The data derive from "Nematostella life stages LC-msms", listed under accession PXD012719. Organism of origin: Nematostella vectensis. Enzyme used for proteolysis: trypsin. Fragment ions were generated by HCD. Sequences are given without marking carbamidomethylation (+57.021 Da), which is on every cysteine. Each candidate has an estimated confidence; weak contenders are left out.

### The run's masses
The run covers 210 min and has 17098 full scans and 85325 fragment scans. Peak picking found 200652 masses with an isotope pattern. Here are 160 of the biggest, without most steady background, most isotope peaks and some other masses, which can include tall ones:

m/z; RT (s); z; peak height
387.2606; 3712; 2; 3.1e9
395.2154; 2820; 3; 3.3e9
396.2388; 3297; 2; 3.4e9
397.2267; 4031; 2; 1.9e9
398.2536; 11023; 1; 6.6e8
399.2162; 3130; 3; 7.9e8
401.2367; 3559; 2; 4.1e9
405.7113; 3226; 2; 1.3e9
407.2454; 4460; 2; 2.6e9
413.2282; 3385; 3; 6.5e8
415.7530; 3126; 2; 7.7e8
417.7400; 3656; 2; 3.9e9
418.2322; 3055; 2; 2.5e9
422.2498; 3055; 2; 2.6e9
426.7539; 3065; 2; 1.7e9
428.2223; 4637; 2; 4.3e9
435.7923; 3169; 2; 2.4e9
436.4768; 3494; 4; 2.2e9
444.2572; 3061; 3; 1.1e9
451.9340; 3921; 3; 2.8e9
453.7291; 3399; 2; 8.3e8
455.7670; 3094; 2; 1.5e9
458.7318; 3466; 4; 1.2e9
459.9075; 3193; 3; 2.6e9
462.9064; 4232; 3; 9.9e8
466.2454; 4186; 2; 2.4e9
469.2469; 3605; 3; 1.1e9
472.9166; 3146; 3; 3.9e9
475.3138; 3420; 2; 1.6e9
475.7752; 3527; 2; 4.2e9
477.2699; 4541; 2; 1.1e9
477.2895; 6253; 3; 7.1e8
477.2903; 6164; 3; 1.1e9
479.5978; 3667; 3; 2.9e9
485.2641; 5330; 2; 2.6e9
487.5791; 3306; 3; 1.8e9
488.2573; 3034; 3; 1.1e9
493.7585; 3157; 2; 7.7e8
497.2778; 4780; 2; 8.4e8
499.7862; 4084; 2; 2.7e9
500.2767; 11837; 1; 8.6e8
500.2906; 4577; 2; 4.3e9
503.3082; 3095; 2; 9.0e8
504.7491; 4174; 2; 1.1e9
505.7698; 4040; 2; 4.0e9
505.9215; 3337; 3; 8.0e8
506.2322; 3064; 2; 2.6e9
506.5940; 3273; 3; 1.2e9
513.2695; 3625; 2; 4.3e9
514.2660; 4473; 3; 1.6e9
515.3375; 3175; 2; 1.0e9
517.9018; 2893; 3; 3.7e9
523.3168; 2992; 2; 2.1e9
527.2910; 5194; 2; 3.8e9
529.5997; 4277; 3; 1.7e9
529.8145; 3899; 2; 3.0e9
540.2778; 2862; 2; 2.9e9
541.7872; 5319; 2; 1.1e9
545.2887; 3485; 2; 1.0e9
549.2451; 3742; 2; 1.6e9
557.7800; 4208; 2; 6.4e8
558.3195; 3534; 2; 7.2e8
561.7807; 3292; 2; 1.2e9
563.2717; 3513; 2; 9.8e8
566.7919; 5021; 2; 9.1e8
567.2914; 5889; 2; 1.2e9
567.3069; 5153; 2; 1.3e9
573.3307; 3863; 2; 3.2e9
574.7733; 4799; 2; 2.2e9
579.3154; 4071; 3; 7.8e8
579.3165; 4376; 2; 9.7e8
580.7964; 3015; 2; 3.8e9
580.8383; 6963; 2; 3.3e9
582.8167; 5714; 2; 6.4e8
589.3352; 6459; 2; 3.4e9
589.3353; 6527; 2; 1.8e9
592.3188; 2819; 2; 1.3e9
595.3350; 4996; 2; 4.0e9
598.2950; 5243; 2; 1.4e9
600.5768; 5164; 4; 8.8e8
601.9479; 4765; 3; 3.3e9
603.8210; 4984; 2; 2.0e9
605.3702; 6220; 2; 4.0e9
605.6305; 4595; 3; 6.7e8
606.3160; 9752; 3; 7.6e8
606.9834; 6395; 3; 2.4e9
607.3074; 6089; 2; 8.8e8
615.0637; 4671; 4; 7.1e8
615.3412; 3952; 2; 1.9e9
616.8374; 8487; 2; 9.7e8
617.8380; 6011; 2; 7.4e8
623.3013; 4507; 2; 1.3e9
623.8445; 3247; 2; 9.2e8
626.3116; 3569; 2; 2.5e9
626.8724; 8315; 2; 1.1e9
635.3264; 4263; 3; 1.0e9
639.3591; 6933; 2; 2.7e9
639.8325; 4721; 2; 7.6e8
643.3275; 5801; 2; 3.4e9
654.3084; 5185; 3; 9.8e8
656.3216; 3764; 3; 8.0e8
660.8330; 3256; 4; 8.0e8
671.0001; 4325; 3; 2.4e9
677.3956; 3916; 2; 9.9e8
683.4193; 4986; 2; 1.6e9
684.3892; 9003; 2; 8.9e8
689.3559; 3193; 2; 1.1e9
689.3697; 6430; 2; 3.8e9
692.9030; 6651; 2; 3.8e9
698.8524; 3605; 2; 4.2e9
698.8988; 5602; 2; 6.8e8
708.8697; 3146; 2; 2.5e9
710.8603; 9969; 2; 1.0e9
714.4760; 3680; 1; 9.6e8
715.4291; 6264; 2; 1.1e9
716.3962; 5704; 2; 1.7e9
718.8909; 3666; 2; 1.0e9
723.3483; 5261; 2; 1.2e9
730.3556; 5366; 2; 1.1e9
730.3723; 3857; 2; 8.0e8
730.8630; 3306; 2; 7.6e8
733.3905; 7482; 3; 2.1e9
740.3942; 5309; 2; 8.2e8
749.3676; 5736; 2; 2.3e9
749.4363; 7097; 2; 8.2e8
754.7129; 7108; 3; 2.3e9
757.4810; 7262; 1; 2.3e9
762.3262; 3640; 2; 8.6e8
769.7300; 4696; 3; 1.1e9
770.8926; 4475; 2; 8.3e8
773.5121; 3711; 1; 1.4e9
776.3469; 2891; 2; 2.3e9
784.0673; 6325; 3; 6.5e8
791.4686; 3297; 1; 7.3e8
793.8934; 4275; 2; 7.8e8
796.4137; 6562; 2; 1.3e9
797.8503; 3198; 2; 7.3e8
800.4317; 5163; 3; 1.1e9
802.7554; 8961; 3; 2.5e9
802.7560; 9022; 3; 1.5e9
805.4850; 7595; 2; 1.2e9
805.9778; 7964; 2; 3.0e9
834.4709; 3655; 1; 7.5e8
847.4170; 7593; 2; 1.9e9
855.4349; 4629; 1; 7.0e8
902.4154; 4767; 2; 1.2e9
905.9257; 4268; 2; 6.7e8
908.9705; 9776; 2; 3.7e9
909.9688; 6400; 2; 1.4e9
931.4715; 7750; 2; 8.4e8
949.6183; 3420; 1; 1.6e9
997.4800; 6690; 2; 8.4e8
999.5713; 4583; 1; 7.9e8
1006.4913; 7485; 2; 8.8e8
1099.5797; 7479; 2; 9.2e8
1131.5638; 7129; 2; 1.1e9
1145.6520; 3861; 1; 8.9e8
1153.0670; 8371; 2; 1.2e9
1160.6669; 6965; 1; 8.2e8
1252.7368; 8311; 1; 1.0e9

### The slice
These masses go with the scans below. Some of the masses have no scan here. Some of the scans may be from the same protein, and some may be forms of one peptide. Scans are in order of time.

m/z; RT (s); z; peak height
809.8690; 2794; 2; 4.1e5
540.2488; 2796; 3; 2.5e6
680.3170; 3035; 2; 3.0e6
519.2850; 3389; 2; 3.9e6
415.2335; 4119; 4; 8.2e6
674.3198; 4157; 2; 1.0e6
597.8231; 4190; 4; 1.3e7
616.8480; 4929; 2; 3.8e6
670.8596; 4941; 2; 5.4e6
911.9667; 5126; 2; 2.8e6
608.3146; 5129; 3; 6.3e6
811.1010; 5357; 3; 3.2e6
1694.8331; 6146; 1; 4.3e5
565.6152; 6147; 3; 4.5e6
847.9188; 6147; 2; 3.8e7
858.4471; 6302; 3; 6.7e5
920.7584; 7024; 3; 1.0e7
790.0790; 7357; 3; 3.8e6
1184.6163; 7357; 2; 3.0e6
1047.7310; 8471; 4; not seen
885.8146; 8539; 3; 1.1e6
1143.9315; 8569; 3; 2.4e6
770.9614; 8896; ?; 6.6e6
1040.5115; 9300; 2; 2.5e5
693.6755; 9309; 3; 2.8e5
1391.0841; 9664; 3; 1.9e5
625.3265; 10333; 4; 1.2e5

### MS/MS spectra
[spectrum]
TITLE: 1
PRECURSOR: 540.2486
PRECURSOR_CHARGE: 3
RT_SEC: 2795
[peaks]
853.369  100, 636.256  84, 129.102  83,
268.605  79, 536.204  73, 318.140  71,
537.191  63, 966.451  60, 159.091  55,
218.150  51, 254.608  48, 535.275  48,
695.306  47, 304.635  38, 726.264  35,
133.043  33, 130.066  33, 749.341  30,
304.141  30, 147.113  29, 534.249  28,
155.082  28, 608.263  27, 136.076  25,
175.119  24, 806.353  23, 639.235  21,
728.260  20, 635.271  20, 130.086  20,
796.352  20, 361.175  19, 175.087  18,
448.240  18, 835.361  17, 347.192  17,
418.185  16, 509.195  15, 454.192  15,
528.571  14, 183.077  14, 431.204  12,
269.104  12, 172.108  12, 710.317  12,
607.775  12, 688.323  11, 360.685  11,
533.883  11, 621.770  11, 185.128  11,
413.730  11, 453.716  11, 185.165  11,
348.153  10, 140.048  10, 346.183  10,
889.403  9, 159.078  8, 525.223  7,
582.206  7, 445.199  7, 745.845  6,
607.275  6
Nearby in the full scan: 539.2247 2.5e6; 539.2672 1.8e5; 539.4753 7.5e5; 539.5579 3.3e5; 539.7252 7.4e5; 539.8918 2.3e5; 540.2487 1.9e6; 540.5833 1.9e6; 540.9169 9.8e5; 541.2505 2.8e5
Annotated peaks:
m/z 147.113: y1 +K
m/z 218.150: y2 +A
m/z 347.192: y3 +E
m/z 448.240: y4 +T
m/z 535.275: y5 +S
m/z 695.306: y6 +C
m/z 348.153: y6++
m/z 796.352: y7 +T
m/z 853.369: y8 +G
m/z 966.451: y9 +I
m/z 710.317: y13++
m/z 745.845: y14++ +A
m/z 129.102: y1-H2O
m/z 130.086: y1-NH3
m/z 835.361: y8-H2O
m/z 418.185: y8-H2O++
m/z 183.077: b2-NH3
m/z 536.204: b5-H2O
m/z 537.191: b5-NH3
m/z 268.605: b5-H2O++
m/z 635.271: b6-H2O
m/z 636.256: b6-NH3
m/z 318.140: b6-H2O++
m/z 749.341: b7-NH3
m/z 806.353: b8-NH3
m/z 453.716: b9-H2O++
m/z 172.108: a2
m/z 534.249: precursor-H2O+++
m/z 159.078: int(GT)
m/z 133.043: immonium C(cam)
Top candidate: QAGCHVIGTCSTEAK [0.99]

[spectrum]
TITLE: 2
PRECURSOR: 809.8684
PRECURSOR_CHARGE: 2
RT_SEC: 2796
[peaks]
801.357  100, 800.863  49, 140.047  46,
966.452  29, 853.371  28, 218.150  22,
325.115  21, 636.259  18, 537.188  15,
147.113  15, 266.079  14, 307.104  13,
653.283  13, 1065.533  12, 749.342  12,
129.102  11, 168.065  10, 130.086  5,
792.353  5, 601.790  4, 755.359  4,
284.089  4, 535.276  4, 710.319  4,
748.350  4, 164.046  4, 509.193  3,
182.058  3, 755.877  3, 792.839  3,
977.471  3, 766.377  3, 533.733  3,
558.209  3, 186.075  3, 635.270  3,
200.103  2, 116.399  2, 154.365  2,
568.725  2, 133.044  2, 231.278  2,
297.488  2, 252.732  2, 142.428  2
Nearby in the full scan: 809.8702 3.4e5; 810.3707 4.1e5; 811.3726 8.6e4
Same neutral mass as scan 1, at another charge and at about the same time. Shared peaks include that scan's y1, y2, y5, y8, y9 and y13++.
Annotated peaks:
m/z 147.113: y1 +K
m/z 218.150: y2 +A
m/z 535.276: y5 +STE
m/z 853.371: y8 +GTC
m/z 966.452: y9 +I
m/z 1065.533: y10 +V
m/z 601.790: y11++ +H
m/z 710.319: y13++ +GC
m/z 200.103: b2 +QA
m/z 653.283: b6
m/z 766.377: b7 +I
m/z 129.102: y1-H2O
m/z 130.086: y1-NH3
m/z 537.188: b5-NH3
m/z 635.270: b6-H2O
m/z 636.259: b6-NH3
m/z 748.350: b7-H2O
m/z 749.342: b7-NH3
m/z 533.733: b10-H2O++
m/z 800.863: precursor-H2O++
m/z 801.357: precursor-NH3++
m/z 133.044: immonium C(cam)
Top candidate: QAGCHVIGTCSTEAK [0.99]

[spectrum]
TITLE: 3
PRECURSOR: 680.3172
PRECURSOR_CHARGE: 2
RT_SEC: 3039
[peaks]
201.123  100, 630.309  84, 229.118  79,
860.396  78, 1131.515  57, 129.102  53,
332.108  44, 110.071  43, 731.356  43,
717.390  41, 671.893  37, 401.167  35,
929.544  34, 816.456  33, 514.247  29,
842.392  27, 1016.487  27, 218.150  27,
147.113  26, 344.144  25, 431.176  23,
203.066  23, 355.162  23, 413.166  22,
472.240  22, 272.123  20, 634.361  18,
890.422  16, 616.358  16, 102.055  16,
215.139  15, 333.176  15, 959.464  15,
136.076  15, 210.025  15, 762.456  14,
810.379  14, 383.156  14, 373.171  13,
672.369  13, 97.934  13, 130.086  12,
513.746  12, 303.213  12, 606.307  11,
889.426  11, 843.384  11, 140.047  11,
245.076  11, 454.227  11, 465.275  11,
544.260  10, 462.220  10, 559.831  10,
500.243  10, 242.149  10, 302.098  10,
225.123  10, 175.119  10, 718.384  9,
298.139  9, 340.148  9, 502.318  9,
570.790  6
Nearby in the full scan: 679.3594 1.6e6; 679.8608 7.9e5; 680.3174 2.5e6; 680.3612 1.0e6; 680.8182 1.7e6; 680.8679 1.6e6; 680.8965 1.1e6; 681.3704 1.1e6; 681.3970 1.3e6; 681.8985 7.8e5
Annotated peaks:
m/z 147.113: y1 +K
m/z 218.150: y2 +A
m/z 333.176: y3 +D
m/z 462.220: y4 +E
m/z 630.309: y6 +PA
m/z 731.356: y7 +T
m/z 860.396: y8 +E
m/z 959.464: y9 +V
m/z 1016.487: y10 +G
m/z 1131.515: y11 +N[Deamidated]
m/z 229.118: b2 +VE
m/z 344.144: b3 +N[Deamidated]
m/z 401.167: b4 +G
m/z 129.102: y1-H2O
m/z 130.086: y1-NH3
m/z 842.392: y8-H2O
m/z 383.156: b4-H2O
m/z 201.123: a2
m/z 373.171: a4
m/z 245.076: int(EN[Deamidated])
m/z 272.123: int(N[Deamidated]GV)
m/z 298.139: int(PAE)
m/z 302.098: int(EN[Deamidated]G)
m/z 413.166: int(PAED)
m/z 102.055: immonium E
Top candidate: VEN[Deamidated]GVETPAEDAK [0.99]

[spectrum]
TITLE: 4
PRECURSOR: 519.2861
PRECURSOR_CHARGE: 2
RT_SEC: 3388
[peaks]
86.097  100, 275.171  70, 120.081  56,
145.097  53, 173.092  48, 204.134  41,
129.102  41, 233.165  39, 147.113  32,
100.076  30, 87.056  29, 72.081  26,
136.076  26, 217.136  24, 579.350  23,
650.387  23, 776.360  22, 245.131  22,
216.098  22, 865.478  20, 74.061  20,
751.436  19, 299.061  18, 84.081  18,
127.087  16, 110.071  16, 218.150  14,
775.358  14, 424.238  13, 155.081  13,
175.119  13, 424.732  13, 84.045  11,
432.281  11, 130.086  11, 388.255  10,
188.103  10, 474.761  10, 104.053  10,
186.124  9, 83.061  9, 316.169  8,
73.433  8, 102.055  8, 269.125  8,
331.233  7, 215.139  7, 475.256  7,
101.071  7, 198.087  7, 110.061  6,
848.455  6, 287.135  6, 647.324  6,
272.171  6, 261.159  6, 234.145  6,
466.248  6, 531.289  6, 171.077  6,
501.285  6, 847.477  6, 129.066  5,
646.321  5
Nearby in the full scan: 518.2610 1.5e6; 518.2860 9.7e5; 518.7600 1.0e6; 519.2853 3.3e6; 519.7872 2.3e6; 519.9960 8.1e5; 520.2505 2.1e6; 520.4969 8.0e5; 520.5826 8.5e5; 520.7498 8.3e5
Annotated peaks:
m/z 147.113: y1 +K
m/z 218.150: y2 +A
m/z 331.233: y3 +L
m/z 432.281: y4 +T
m/z 579.350: y5 +F
m/z 650.387: y6 +A
m/z 751.436: y7 +T
m/z 865.478: y8 +N
m/z 173.092: b2 +AT
m/z 287.135: b3 +N
m/z 129.102: y1-H2O
m/z 130.086: y1-NH3
m/z 848.455: y8-NH3
m/z 424.238: y8-H2O++
m/z 424.732: y8-NH3++
m/z 474.761: y9-H2O++
m/z 475.256: y9-NH3++
m/z 155.081: b2-H2O
m/z 269.125: b3-H2O
m/z 145.097: a2
m/z 188.103: int(TN-CO)
m/z 198.087: int(TN-H2O)
m/z 215.139: int(TL)
m/z 216.098: int(TN)
m/z 74.061: immonium T
m/z 84.081: immonium K-NH3
m/z 86.097: immonium L/I
m/z 87.056: immonium N
m/z 120.081: immonium F
Top candidate: ATNTAFTLAK [0.99]

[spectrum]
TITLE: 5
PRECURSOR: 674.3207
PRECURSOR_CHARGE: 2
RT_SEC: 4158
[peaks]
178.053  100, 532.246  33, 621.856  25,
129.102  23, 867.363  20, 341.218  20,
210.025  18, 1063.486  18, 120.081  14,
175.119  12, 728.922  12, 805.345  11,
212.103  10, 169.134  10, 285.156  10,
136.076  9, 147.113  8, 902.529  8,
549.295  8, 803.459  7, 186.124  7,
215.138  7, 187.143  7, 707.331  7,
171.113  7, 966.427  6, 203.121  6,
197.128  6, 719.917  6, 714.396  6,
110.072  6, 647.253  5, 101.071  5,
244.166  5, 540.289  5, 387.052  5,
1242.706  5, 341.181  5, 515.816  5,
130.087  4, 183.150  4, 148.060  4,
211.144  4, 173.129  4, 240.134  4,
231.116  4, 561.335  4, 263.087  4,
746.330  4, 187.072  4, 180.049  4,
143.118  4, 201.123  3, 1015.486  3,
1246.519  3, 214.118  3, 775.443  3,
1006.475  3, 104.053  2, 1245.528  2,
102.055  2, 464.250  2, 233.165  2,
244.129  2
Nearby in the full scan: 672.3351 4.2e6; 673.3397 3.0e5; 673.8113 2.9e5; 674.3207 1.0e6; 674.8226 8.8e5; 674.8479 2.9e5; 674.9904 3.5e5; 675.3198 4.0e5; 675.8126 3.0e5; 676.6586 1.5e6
Annotated peaks:
m/z 175.119: y1 +R
m/z 707.331: y5
m/z 867.363: y6 +C
m/z 966.427: y7 +V
m/z 1063.486: y8 +P
m/z 532.246: y8++
m/z 171.113: b2 +LG
m/z 285.156: b3 +N
m/z 464.250: b5-NH3
m/z 143.118: a2
m/z 101.071: immonium Q
m/z 104.053: immonium M
Top candidate: LGNPVCCQMLR [0.99]

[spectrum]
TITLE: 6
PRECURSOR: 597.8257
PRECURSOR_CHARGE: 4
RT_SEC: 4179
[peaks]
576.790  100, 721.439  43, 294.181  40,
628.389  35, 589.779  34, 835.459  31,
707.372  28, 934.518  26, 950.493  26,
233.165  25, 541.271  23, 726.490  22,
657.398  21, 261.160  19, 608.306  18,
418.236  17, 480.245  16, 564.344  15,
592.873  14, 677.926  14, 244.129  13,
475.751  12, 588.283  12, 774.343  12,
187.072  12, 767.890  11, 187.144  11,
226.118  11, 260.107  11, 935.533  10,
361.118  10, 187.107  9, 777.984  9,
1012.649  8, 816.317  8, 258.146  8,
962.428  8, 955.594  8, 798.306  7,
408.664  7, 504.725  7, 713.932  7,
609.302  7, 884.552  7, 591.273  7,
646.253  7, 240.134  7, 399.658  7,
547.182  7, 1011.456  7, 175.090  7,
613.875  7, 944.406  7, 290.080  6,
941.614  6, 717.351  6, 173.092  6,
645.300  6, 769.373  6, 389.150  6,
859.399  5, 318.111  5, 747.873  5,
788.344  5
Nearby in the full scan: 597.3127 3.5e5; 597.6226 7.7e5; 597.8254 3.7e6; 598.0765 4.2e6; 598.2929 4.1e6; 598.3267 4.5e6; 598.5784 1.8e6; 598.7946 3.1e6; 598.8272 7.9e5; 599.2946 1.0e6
Annotated peaks: nothing assigned
Top candidate: none found

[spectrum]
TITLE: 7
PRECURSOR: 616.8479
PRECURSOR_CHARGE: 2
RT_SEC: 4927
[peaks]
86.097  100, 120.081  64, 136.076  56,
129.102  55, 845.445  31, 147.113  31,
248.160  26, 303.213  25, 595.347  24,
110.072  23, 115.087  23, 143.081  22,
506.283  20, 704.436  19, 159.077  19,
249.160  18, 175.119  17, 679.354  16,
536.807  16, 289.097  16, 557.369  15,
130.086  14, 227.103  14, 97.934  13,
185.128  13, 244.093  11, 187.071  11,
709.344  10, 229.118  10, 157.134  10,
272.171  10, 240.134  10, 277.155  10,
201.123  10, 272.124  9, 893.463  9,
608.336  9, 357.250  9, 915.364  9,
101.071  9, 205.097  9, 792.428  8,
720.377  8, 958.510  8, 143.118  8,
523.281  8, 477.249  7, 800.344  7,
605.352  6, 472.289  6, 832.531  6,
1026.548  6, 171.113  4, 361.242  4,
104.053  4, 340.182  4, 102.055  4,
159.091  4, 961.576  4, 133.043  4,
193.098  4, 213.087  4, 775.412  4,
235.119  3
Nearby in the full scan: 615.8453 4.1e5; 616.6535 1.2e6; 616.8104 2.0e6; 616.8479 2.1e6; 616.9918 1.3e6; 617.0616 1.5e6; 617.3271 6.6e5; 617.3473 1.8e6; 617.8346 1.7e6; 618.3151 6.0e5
Annotated peaks:
m/z 147.113: y1 +K
m/z 248.160: y2 +T
m/z 361.242: y3 +I
m/z 557.369: y5 +PV
m/z 704.436: y6 +F
m/z 832.531: y7 +K
m/z 961.576: y8 +E
m/z 143.081: b1 +[Carbamyl]-V
m/z 272.124: b2 +E
m/z 129.102: y1-H2O
m/z 130.086: y1-NH3
m/z 472.289: y8-H2O++
m/z 536.807: y9-H2O++
m/z 115.087: a1
m/z 608.336: precursor-NH3++
m/z 86.097: immonium L/I
m/z 102.055: immonium E
m/z 120.081: immonium F
Top candidate: [Carbamyl]-VEEKFPVITK [0.90]

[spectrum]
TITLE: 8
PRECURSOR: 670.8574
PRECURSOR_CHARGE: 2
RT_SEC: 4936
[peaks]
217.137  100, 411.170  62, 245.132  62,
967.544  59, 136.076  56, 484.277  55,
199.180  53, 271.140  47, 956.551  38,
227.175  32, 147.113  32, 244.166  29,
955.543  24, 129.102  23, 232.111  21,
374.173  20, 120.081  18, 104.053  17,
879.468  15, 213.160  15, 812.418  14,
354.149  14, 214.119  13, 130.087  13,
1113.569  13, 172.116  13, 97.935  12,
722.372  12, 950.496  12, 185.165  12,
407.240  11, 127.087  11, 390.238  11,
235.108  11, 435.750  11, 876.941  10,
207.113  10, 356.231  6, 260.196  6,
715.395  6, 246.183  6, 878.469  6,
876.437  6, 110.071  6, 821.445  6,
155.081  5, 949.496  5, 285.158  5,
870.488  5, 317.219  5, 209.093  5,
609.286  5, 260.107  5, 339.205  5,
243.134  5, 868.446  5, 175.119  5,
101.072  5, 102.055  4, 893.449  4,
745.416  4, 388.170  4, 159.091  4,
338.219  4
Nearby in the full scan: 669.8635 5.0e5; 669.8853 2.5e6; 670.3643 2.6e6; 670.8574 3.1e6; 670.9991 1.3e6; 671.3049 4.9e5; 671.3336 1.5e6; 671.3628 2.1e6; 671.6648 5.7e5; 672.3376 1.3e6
Annotated peaks:
m/z 147.113: y1 +K
m/z 246.183: y2 +V
m/z 407.240: y7++
m/z 870.488: y8 +G
m/z 435.750: y8++
m/z 967.544: y9 +P
m/z 484.277: y9++
m/z 245.132: b2 +ML
m/z 374.173: b3 +E
m/z 129.102: y1-H2O
m/z 130.087: y1-NH3
m/z 217.137: a2
m/z 609.286: int(PGPEEV)
m/z 102.055: immonium E
m/z 104.053: immonium M
Top candidate: MLEPGPEEVLVK [0.75]

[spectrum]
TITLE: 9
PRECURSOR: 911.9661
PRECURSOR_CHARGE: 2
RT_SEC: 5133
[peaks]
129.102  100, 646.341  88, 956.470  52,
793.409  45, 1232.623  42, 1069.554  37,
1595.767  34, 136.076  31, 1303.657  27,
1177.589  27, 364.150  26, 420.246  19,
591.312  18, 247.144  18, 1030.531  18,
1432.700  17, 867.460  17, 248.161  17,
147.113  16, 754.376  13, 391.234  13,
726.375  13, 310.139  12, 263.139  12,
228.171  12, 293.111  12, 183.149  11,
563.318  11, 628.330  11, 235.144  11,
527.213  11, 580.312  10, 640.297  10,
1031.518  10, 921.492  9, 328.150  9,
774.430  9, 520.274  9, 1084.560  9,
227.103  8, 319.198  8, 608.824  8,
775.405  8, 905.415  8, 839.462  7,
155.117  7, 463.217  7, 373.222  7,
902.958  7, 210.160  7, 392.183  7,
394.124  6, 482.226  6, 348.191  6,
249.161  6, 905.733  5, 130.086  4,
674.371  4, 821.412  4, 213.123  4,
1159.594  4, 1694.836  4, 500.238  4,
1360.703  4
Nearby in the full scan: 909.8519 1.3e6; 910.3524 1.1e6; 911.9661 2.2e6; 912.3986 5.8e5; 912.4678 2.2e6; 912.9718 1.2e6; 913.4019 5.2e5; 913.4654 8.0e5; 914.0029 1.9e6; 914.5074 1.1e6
Annotated peaks:
m/z 147.113: y1 +K
m/z 248.161: y2 +T
m/z 319.198: y3 +A
m/z 420.246: y4 +T
m/z 646.341: y6 +PE
m/z 793.409: y7 +F
m/z 956.470: y8 +Y
m/z 1069.554: y9 +L
m/z 1232.623: y10 +Y
m/z 1303.657: y11 +A
m/z 1432.700: y12 +E
m/z 1595.767: y13 +Y
m/z 1694.836: y14 +V
m/z 228.171: b2 +KV
m/z 391.234: b3 +Y
m/z 520.274: b4 +E
m/z 591.312: b5 +A
m/z 754.376: b6 +Y
m/z 867.460: b7 +L
m/z 1030.531: b8 +Y
m/z 1177.589: b9 +F
m/z 129.102: y1-H2O
m/z 130.086: y1-NH3
m/z 628.330: y6-H2O
m/z 775.405: y7-H2O
m/z 210.160: b2-H2O
m/z 373.222: b3-H2O
m/z 1159.594: b9-H2O
m/z 563.318: a5
m/z 839.462: a7
m/z 902.958: precursor-H2O++
m/z 227.103: int(PE)
m/z 235.144: int(VY-CO)
m/z 263.139: int(VY)
m/z 293.111: int(YE)
m/z 310.139: int(PET-H2O)
m/z 328.150: int(PET)
m/z 348.191: int(AYL)
m/z 364.150: int(YEA)
m/z 392.183: int(VYE)
m/z 463.217: int(VYEA)
m/z 500.238: int(PETAT)
m/z 527.213: int(YEAY)
m/z 136.076: immonium Y
Top candidate: KVYEAYLYFPETATK [0.99]

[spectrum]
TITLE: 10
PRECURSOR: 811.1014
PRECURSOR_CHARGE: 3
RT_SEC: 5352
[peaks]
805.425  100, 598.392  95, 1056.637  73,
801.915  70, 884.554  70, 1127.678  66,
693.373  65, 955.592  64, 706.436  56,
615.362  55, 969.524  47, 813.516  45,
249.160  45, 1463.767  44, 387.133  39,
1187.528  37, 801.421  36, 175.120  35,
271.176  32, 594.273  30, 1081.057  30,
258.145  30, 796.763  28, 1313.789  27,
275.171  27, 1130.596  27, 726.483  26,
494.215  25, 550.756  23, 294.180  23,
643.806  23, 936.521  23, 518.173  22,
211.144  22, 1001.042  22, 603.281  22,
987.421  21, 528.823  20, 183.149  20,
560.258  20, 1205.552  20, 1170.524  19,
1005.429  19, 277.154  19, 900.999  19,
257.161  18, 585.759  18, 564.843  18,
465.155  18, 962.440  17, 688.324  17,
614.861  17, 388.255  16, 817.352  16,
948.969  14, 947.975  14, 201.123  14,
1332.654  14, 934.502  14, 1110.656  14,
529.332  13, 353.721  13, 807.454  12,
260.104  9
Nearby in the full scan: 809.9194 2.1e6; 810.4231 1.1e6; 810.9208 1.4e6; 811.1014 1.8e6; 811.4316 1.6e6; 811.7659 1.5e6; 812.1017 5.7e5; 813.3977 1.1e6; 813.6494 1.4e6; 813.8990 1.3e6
Annotated peaks:
m/z 275.171: y2 +QK
m/z 388.255: y3 +I
m/z 598.392: y5 +PL
m/z 726.483: y6 +K
m/z 813.516: y7 +S
m/z 884.554: y8 +A
m/z 955.592: y9 +A
m/z 1056.637: y10 +T
m/z 528.823: y10++
m/z 1127.678: y11 +A
m/z 1313.789: y13 +SV
m/z 900.999: y18++
m/z 936.521: y19++ +A
m/z 1001.042: y20++ +E
m/z 1081.057: y21++ +C
m/z 1130.596: y22++ +V
m/z 271.176: b2 +[Carbamyl]-KV
m/z 560.258: b4 +CE
m/z 817.352: b7 +AGE
m/z 1005.429: b9 +ST
m/z 1205.552: b11 +LS
m/z 603.281: b11++
m/z 688.324: b13++ +VA
m/z 257.161: y2-H2O
m/z 258.145: y2-NH3
m/z 1110.656: y11-NH3
m/z 987.421: b9-H2O
m/z 494.215: b9-H2O++
m/z 550.756: b10-H2O++
m/z 1187.528: b11-H2O
m/z 594.273: b11-H2O++
m/z 643.806: b12-H2O++
m/z 805.425: precursor-NH3+++
m/z 183.149: int(PL-CO)
m/z 201.123: int(LS)
m/z 211.144: int(PL)
m/z 260.104: int(VC)
Top candidate: [Carbamyl]-KVCEAGESTLSVATAASKPLIQK [0.90]

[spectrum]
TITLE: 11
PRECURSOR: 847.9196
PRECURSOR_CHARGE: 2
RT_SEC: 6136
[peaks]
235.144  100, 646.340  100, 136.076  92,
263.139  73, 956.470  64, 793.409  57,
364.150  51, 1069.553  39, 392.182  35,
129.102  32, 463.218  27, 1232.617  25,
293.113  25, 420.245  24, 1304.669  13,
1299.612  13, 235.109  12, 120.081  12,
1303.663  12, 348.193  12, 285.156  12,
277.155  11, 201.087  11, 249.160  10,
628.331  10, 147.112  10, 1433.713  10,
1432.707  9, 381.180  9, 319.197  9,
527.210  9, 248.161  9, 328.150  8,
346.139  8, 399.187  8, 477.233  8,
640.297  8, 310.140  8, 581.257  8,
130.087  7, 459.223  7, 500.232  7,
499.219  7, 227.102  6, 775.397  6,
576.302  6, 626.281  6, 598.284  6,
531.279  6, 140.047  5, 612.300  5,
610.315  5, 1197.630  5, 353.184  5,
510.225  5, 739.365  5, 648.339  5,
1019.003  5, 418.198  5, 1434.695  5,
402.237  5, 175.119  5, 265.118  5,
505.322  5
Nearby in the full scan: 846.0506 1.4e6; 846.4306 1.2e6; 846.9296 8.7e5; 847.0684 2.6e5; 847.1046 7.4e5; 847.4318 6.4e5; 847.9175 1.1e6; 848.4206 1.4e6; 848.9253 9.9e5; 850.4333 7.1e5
Relative to scan 9, this peptide measures about 128.09 Da lighter. Recurring here: that scan's y4, y6, y7, y8, y9, y10, y11 and y12. Moved by the same mass: scan 9's b3 to 263.139 (b2 here), b4 to 392.182 (b3 here), b5 to 463.218 (b4 here), b6 to 626.281 (b5 here), b7 to 739.365 (b6 here).
Annotated peaks:
m/z 147.112: y1 +K
m/z 248.161: y2 +T
m/z 319.197: y3 +A
m/z 420.245: y4 +T
m/z 646.340: y6 +PE
m/z 793.409: y7 +F
m/z 956.470: y8 +Y
m/z 1069.553: y9 +L
m/z 1232.617: y10 +Y
m/z 1303.663: y11 +A
m/z 1432.707: y12 +E
m/z 263.139: b2 +VY
m/z 392.182: b3 +E
m/z 463.218: b4 +A
m/z 626.281: b5 +Y
m/z 739.365: b6 +L
m/z 129.102: y1-H2O
m/z 130.087: y1-NH3
m/z 402.237: y4-H2O
m/z 531.279: y5-H2O
m/z 628.331: y6-H2O
m/z 775.397: y7-H2O
m/z 235.144: a2
m/z 598.284: a5
m/z 201.087: int(EA)
m/z 227.102: int(PE)
m/z 235.109: int(AY)
m/z 249.160: int(YL-CO)
m/z 265.118: int(YE-CO)
m/z 277.155: int(YL)
m/z 293.113: int(YE)
m/z 310.140: int(PET-H2O)
m/z 328.150: int(PET)
m/z 346.139: int(YEA-H2O)
m/z 348.193: int(AYL)
m/z 364.150: int(YEA)
m/z 399.187: int(PETA)
m/z 477.233: int(EAYL)
m/z 500.232: int(PETAT)
m/z 527.210: int(YEAY)
m/z 120.081: immonium F
m/z 136.076: immonium Y
m/z 1304.669: y11 isotope
m/z 1433.713: y12 isotope
Top candidate: VYEAYLYFPETATK [0.99]

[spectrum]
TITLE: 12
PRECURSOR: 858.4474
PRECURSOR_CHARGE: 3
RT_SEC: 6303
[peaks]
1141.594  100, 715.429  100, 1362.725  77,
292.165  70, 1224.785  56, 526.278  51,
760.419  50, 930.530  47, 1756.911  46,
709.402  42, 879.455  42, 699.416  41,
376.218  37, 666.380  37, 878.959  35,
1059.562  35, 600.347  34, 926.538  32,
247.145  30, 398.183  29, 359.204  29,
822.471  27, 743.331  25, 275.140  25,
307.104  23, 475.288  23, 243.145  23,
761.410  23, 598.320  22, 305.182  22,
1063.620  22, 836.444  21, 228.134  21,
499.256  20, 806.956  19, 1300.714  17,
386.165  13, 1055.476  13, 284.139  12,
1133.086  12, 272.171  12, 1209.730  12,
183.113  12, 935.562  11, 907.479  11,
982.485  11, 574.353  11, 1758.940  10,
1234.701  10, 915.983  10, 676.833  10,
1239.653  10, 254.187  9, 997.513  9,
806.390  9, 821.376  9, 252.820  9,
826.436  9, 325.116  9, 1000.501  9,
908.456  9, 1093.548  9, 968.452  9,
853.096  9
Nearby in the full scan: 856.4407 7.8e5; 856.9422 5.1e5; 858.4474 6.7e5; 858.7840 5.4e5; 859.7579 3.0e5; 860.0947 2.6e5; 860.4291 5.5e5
Annotated peaks:
m/z 305.182: y3 +TGK
m/z 376.218: y4 +A
m/z 475.288: y5 +V
m/z 574.353: y6 +V
m/z 760.419: y8 +GE
m/z 930.530: y10 +GL
m/z 1059.562: y11 +E
m/z 1300.714: y14 +AGL
m/z 1756.911: y18
m/z 878.959: y18++
m/z 1141.594: y22++
m/z 292.165: b2 +YK
m/z 1000.501: b18++
m/z 1133.086: y22-NH3++
m/z 275.140: b2-NH3
m/z 228.134: int(GLG)
m/z 398.183: int(PWN)
m/z 526.278: int(KPWN)
m/z 879.455: y18++ isotope
Top candidate: YKPWNKPPFDAGLEGLGEVVATGK [0.90]

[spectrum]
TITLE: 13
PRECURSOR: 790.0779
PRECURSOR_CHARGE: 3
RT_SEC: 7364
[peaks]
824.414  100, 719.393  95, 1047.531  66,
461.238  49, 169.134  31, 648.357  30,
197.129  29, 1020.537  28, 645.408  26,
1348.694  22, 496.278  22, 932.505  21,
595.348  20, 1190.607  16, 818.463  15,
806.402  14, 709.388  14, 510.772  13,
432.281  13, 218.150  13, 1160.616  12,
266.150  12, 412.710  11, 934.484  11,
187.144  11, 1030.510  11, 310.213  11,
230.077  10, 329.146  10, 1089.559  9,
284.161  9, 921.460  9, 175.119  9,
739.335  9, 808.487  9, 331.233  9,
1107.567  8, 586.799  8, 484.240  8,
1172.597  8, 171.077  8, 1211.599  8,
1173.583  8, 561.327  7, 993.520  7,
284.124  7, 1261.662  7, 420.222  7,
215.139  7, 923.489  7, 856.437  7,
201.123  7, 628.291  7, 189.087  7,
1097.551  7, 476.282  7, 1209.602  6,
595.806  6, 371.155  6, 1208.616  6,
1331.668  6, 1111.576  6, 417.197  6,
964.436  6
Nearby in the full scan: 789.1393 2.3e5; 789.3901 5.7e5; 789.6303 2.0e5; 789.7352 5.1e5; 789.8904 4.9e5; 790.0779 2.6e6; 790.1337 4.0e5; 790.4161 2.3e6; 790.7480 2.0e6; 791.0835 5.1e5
Annotated peaks:
m/z 218.150: y2 +AK
m/z 331.233: y3 +L
m/z 432.281: y4 +T
m/z 561.327: y5 +E
m/z 648.357: y6 +S
m/z 719.393: y7 +A
m/z 818.463: y8 +V
m/z 932.505: y9 +N
m/z 1047.531: y10 +D
m/z 1160.616: y11 +I
m/z 1261.662: y12 +T
m/z 1348.694: y13 +S
m/z 197.129: b2 +PV
m/z 310.213: b3 +I
m/z 496.278: b5 +GE
m/z 595.348: b6 +V
m/z 709.388: b7 +N
m/z 824.414: b8 +D
m/z 921.460: b9 +P
m/z 1020.537: b10 +V
m/z 1107.567: b11 +S
m/z 1208.616: b12 +T
m/z 201.123: y2-NH3
m/z 1030.510: y10-NH3
m/z 1331.668: y13-NH3
m/z 806.402: b8-H2O
m/z 1089.559: b11-H2O
m/z 1190.607: b12-H2O
m/z 169.134: a2
m/z 171.077: int(ST-H2O)
m/z 187.144: int(TI-CO)
m/z 189.087: int(ST)
m/z 215.139: int(TI)
m/z 230.077: int(ND)
m/z 266.150: int(PVS-H2O)
m/z 284.161: int(PVS)
m/z 329.146: int(VND)
m/z 417.197: int(STID)
Top candidate: PVIGEVNDPVSTIDNVASETLAK [0.99]

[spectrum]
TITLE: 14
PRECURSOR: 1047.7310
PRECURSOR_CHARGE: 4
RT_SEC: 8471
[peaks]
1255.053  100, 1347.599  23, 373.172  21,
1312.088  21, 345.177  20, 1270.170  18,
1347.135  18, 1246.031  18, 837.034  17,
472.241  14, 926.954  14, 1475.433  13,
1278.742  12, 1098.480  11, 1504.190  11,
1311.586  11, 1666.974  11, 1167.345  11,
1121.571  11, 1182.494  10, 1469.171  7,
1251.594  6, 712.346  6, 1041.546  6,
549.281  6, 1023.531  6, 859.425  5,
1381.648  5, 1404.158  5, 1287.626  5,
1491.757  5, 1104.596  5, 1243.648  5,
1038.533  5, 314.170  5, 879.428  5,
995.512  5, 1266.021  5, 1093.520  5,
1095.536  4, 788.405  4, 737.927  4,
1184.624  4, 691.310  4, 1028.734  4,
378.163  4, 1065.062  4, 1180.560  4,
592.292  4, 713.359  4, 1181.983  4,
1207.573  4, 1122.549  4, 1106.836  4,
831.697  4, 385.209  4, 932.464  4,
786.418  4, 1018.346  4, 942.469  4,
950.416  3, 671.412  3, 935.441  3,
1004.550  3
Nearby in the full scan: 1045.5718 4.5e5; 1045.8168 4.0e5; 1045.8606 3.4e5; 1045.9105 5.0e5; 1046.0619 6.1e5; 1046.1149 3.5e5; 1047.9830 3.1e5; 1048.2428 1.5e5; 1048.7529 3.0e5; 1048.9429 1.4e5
Annotated peaks:
m/z 592.292: y5
m/z 1491.757: y13
m/z 1098.480: y19++
m/z 1255.053: y22++ +PTD
m/z 837.034: y22+++
m/z 1311.586: y23++ +L
m/z 373.172: b4
m/z 472.241: b5 +V
m/z 1180.560: b11
m/z 1251.594: b12 +A
m/z 859.425: y15-H2O++
m/z 1246.031: y22-H2O++
m/z 345.177: a4
m/z 314.170: int(DVV)
m/z 378.163: int(FTE)
m/z 385.209: int(AEIA)
m/z 1312.088: y23++ isotope
Top candidate: ASDVVSFTELMAEIALPTDGNCEEDIKELETADKDSDK with an M+2 precursor [0.60] / ASDVVSFTELMAEIALPTDGN[Deamidated]CEEDIKELETADKDSDK with an M+1 precursor [0.30]
The extra dalton could be deamidation or an isotope peak.

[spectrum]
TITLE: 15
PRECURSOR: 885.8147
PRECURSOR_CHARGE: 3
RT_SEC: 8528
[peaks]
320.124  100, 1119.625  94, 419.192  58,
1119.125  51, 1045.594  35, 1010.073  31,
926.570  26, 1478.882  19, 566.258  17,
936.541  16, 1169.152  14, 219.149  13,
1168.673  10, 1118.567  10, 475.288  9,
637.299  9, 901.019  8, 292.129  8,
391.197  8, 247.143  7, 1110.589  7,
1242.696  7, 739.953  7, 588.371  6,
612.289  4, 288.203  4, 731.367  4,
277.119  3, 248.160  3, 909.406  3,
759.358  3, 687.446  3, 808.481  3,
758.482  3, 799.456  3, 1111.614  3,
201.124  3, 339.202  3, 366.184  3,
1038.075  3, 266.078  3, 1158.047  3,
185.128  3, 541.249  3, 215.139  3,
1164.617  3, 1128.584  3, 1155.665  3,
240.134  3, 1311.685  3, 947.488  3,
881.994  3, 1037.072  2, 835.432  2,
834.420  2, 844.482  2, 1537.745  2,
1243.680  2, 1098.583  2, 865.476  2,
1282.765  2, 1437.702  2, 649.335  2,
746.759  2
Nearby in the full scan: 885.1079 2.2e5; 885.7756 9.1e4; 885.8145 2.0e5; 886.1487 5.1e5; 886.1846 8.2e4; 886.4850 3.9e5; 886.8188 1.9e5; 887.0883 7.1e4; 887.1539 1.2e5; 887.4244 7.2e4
Annotated peaks:
m/z 248.160: y2 +TK
m/z 475.288: y4 +NL
m/z 588.371: y5 +L
m/z 687.446: y6 +V
m/z 758.482: y7 +A
m/z 926.570: y9 +PA
m/z 1282.765: y12 +KDL
m/z 1478.882: y14 +PV
m/z 739.953: y14++
m/z 808.481: y15++ +H
m/z 901.019: y17++ +NA
m/z 936.541: y18++ +A
m/z 1010.073: y19++ +F
m/z 1045.594: y20++ +A
m/z 1119.125: y21++ +F
m/z 1168.673: y22++ +V
m/z 320.124: b2 +[Carbamyl]-EF
m/z 419.192: b3 +V
m/z 566.258: b4 +F
m/z 637.299: b5 +A
m/z 1037.072: y20-NH3++
m/z 292.129: a2
m/z 391.197: a3
m/z 215.139: int(LT)
m/z 219.149: int(FV-CO)
m/z 240.134: int(PAA)
m/z 247.143: int(FV)
m/z 339.202: int(PAAV)
m/z 366.184: int(FAF)
m/z 1119.625: y21++ isotope
Top candidate: [Carbamyl]-EFVFAFANAHPVKDLPAAVLNLTK [0.90]

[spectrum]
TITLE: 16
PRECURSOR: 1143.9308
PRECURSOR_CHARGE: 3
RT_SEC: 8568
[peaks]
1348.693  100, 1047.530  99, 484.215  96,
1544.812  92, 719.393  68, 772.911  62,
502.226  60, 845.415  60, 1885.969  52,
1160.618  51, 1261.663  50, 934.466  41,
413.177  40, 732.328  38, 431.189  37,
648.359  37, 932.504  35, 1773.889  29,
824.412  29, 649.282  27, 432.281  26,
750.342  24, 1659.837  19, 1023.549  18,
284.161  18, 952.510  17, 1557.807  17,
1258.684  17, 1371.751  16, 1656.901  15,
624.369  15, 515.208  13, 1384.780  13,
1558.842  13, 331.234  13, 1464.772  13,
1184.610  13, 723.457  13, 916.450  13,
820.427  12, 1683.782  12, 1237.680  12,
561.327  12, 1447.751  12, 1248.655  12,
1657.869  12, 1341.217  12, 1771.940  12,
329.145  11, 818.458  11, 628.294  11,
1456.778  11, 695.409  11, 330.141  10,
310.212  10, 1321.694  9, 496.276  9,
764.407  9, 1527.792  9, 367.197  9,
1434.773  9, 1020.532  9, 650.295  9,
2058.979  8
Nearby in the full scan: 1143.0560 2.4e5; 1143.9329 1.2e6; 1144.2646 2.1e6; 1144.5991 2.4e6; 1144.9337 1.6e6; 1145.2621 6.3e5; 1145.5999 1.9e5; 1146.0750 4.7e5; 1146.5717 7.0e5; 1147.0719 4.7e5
Relative to scan 13, this peptide measures about 1061.56 Da heavier. Recurring here: scan 13's y6, y7, y8, y9, y10, y11, y12 and y13. Shifted by that mass: scan 13's b2 to 1258.684 (b12 here), b3 to 1371.751 (b13 here), b5 to 1557.807 (b15 here), b6 to 1656.901 (b16 here), b8 to 1885.969 (b18 here).
Annotated peaks:
m/z 331.234: y3 +LAK
m/z 432.281: y4 +T
m/z 561.327: y5 +E
m/z 648.359: y6 +S
m/z 719.393: y7 +A
m/z 818.458: y8 +V
m/z 932.504: y9 +N
m/z 1047.530: y10 +D
m/z 1160.618: y11 +I
m/z 1261.663: y12 +T
m/z 1348.693: y13 +S
m/z 1447.751: y14 +V
m/z 1544.812: y15 +P
m/z 772.911: y15++
m/z 1659.837: y16 +D
m/z 1773.889: y17 +N
m/z 1184.610: y23++
m/z 1248.655: y24++ +K
m/z 1464.772: y28++
m/z 330.141: b3 +[Carbamyl]-ATN
m/z 431.189: b4 +T
m/z 502.226: b5 +A
m/z 649.282: b6 +F
m/z 750.342: b7 +T
m/z 934.466: b9 +LA
m/z 1258.684: b12 +KPV
m/z 1371.751: b13 +I
m/z 1557.807: b15 +GE
m/z 1656.901: b16 +V
m/z 1885.969: b18 +ND
m/z 1527.792: y15-NH3
m/z 764.407: y15-NH3++
m/z 413.177: b4-H2O
m/z 484.215: b5-H2O
m/z 732.328: b7-H2O
m/z 845.415: b8-H2O
m/z 916.450: b9-H2O
m/z 820.427: b16-NH3++
m/z 284.161: int(PVS)
m/z 310.212: int(PVI)
m/z 329.145: int(VND)
m/z 496.276: int(PVIGE)
Top candidate: [Carbamyl]-ATNTAFTLAKPVIGEVNDPVSTIDNVASETLAK [0.80]

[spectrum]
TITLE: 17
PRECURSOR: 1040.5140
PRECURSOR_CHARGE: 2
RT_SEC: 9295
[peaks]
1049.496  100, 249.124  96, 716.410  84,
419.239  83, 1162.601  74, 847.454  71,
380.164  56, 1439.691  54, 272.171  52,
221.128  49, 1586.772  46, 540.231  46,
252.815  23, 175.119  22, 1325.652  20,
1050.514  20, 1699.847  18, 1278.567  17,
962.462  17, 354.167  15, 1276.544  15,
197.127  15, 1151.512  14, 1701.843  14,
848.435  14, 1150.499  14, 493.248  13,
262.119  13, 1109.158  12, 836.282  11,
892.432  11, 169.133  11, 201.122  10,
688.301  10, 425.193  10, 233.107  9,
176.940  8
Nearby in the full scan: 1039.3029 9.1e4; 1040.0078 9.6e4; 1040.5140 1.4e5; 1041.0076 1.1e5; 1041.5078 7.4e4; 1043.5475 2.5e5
Annotated peaks:
m/z 175.119: y1 +R
m/z 272.171: y2 +P
m/z 419.239: y3 +F
m/z 716.410: y6 +PTV
m/z 847.454: y7 +M
m/z 962.462: y8 +D
m/z 1049.496: y9 +S
m/z 1162.601: y10 +L
m/z 1325.652: y11 +Y
m/z 1439.691: y12 +N
m/z 1586.772: y13 +F
m/z 1699.847: y14 +L
m/z 249.124: b2 +TF
m/z 380.164: b3 +M
m/z 493.248: b4 +L
m/z 221.128: a2
m/z 201.122: int(LS)
m/z 262.119: int(FN)
Top candidate: TFMLFNYLSDMPTVFPR with an M+1 precursor [0.99]

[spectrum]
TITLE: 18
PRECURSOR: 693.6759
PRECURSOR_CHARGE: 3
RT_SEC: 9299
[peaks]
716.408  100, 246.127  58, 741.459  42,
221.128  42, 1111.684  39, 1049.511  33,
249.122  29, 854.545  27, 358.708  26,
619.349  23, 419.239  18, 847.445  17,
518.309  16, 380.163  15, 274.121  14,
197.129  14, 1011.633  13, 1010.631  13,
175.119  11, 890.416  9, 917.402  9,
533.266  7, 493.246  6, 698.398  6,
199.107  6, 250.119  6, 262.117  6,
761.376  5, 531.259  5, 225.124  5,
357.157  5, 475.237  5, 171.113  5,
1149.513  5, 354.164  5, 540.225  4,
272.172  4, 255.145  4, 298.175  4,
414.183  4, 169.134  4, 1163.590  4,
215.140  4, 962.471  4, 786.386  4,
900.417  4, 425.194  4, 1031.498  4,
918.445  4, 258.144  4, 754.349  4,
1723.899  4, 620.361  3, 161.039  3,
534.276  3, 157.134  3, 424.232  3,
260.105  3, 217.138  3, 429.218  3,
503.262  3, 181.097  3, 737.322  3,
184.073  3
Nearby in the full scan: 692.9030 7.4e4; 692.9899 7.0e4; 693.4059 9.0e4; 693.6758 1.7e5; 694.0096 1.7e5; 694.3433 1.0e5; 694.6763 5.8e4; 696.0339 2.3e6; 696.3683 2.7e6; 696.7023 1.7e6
Annotated peaks:
m/z 175.119: y1 +R
m/z 272.172: y2 +P
m/z 419.239: y3 +F
m/z 518.309: y4 +V
m/z 619.349: y5 +T
m/z 716.408: y6 +P
m/z 358.708: y6++
m/z 847.445: y7 +M
m/z 424.232: y7++
m/z 962.471: y8 +D
m/z 1049.511: y9 +S
m/z 249.122: b2 +TF
m/z 380.163: b3 +M
m/z 493.246: b4 +L
m/z 754.349: b6 +FN
m/z 255.145: y2-NH3
m/z 698.398: y6-H2O
m/z 1031.498: y9-H2O
m/z 475.237: b4-H2O
m/z 737.322: b6-NH3
m/z 221.128: a2
m/z 171.113: int(PT-CO)
m/z 181.097: int(PT-H2O)
m/z 199.107: int(PT)
m/z 262.117: int(FN)
m/z 298.175: int(PTV)
m/z 429.218: int(MPTV)
Top candidate: TFMLFNYLSDMPTVFPR [0.99]
Probably mixed in: CITGVLPTLAALR, charge 2, m/z 692.90; its peaks: b2 274.121, b5 531.259, y7 741.459, y8 854.545, y10 1010.631, y11 1111.684

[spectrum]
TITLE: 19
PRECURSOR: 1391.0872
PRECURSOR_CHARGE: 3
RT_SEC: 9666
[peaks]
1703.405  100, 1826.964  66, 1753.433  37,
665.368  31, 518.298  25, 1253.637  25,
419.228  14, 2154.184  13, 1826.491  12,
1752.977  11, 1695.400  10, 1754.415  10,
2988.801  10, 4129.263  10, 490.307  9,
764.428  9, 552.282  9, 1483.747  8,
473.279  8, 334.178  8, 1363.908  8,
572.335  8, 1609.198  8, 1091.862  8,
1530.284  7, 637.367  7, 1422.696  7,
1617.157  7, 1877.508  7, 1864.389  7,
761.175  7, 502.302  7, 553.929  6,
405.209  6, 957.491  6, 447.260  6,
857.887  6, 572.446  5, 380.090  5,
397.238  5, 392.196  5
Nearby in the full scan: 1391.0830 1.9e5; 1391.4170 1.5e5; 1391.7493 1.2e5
Annotated peaks:
m/z 1253.637: y11
m/z 1703.405: y30++
m/z 419.228: b4
m/z 518.298: b5 +V
m/z 665.368: b6 +F
m/z 764.428: b7 +V
m/z 637.367: a6
m/z 334.178: int(AYV)
m/z 447.260: int(LAYV)
Top candidate: ALAYVFVPSNVIAEYVLSSRPVQWIIPHIVSEEDLSK with an M+2 precursor [0.55]

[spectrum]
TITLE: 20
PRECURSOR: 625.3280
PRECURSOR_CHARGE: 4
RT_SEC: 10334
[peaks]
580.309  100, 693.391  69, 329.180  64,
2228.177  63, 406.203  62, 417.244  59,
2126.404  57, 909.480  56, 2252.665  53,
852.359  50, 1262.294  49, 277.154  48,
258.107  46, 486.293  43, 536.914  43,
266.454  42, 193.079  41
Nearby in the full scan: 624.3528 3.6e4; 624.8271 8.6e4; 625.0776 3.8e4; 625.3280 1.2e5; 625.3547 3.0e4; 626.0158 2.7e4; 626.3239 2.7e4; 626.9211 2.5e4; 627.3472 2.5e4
Annotated peaks:
m/z 417.244: y4
m/z 580.309: y5 +Y
m/z 693.391: y6 +I
m/z 277.154: b2 +LY
m/z 406.203: b3 +E
m/z 329.180: int(QLS)
Top candidate: LYELPVVMAAMEQLSQIYGNVK with an M+2 precursor [0.50] / LYELPVVMAAMEQLSQ[Deamidated]IYGNVK with an M+1 precursor [0.10]
The extra dalton could be deamidation or an isotope peak.

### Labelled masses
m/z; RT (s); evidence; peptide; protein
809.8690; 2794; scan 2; QAGCHVIGTCSTEAK; 15-oxoprostaglandin 13-reductase (A7RIK0)
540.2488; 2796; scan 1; QAGCHVIGTCSTEAK; 15-oxoprostaglandin 13-reductase (A7RIK0)
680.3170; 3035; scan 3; VEN[Deamidated]GVETPAEDAK; Perilipin (A7SZB9)
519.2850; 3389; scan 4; ATNTAFTLAK; Perilipin (A7SZB9)
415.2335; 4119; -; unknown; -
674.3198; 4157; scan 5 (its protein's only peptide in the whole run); LGNPVCCQMLR; PEP5/VPS11 N-terminal domain-containing protein (A7S846) (rests on one peptide)
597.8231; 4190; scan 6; unknown; -
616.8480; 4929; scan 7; [Carbamyl]-VEEKFPVITK; Perilipin (A7SZB9)
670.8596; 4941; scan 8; MLEPGPEEVLVK (uncertain); 15-oxoprostaglandin 13-reductase (A7RIK0), if the peptide is right
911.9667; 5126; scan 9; KVYEAYLYFPETATK; Perilipin (A7SZB9)
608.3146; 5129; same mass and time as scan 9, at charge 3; KVYEAYLYFPETATK; Perilipin (A7SZB9)
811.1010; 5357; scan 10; [Carbamyl]-KVCEAGESTLSVATAASKPLIQK; Perilipin (A7SZB9)
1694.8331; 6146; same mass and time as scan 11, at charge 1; VYEAYLYFPETATK; Perilipin (A7SZB9)
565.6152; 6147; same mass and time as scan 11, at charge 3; VYEAYLYFPETATK; Perilipin (A7SZB9)
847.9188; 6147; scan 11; VYEAYLYFPETATK; Perilipin (A7SZB9)
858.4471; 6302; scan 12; YKPWNKPPFDAGLEGLGEVVATGK; 15-oxoprostaglandin 13-reductase (A7RIK0)
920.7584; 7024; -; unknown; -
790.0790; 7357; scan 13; PVIGEVNDPVSTIDNVASETLAK; Perilipin (A7SZB9)
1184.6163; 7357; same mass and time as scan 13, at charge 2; PVIGEVNDPVSTIDNVASETLAK; Perilipin (A7SZB9)
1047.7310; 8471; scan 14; ASDVVSFTELMAEIALPTDGNCEEDIKELETADKDSDK with an M+2 precursor (uncertain); Perilipin (A7SZB9)
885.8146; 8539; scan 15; [Carbamyl]-EFVFAFANAHPVKDLPAAVLNLTK; Perilipin (A7SZB9)
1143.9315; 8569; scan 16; [Carbamyl]-ATNTAFTLAKPVIGEVNDPVSTIDNVASETLAK (uncertain); Perilipin (A7SZB9), if the peptide is right
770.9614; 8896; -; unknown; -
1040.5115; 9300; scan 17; TFMLFNYLSDMPTVFPR with an M+1 precursor; 15-oxoprostaglandin 13-reductase (A7RIK0)
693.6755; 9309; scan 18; TFMLFNYLSDMPTVFPR; 15-oxoprostaglandin 13-reductase (A7RIK0)
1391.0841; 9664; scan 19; ALAYVFVPSNVIAEYVLSSRPVQWIIPHIVSEEDLSK with an M+2 precursor (uncertain); Perilipin (A7SZB9), if the peptide is right
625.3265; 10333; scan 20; LYELPVVMAAMEQLSQIYGNVK with an M+2 precursor (only a guess); Perilipin (A7SZB9), if the peptide is right

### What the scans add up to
- Scans 1, 2, 12, 17 and 18: 3 peptides of 15-oxoprostaglandin 13-reductase (NEMVEDRAFT_v1g82630, A7RIK0). These scans cover residues 62-85, 170-184 and 277-293 of its 350 residues. Scan 8 may belong here too.
- Scans 3, 4, 7, 9, 10, 11, 13, 14 and 15: 9 peptides of Perilipin (NEMVEDRAFT_v1g237612, A7SZB9). These scans cover residues 12-24, 59-124, 161-198, 252-266 and 277-300 of its 369 residues. Scans 16, 19 and 20 may belong here too.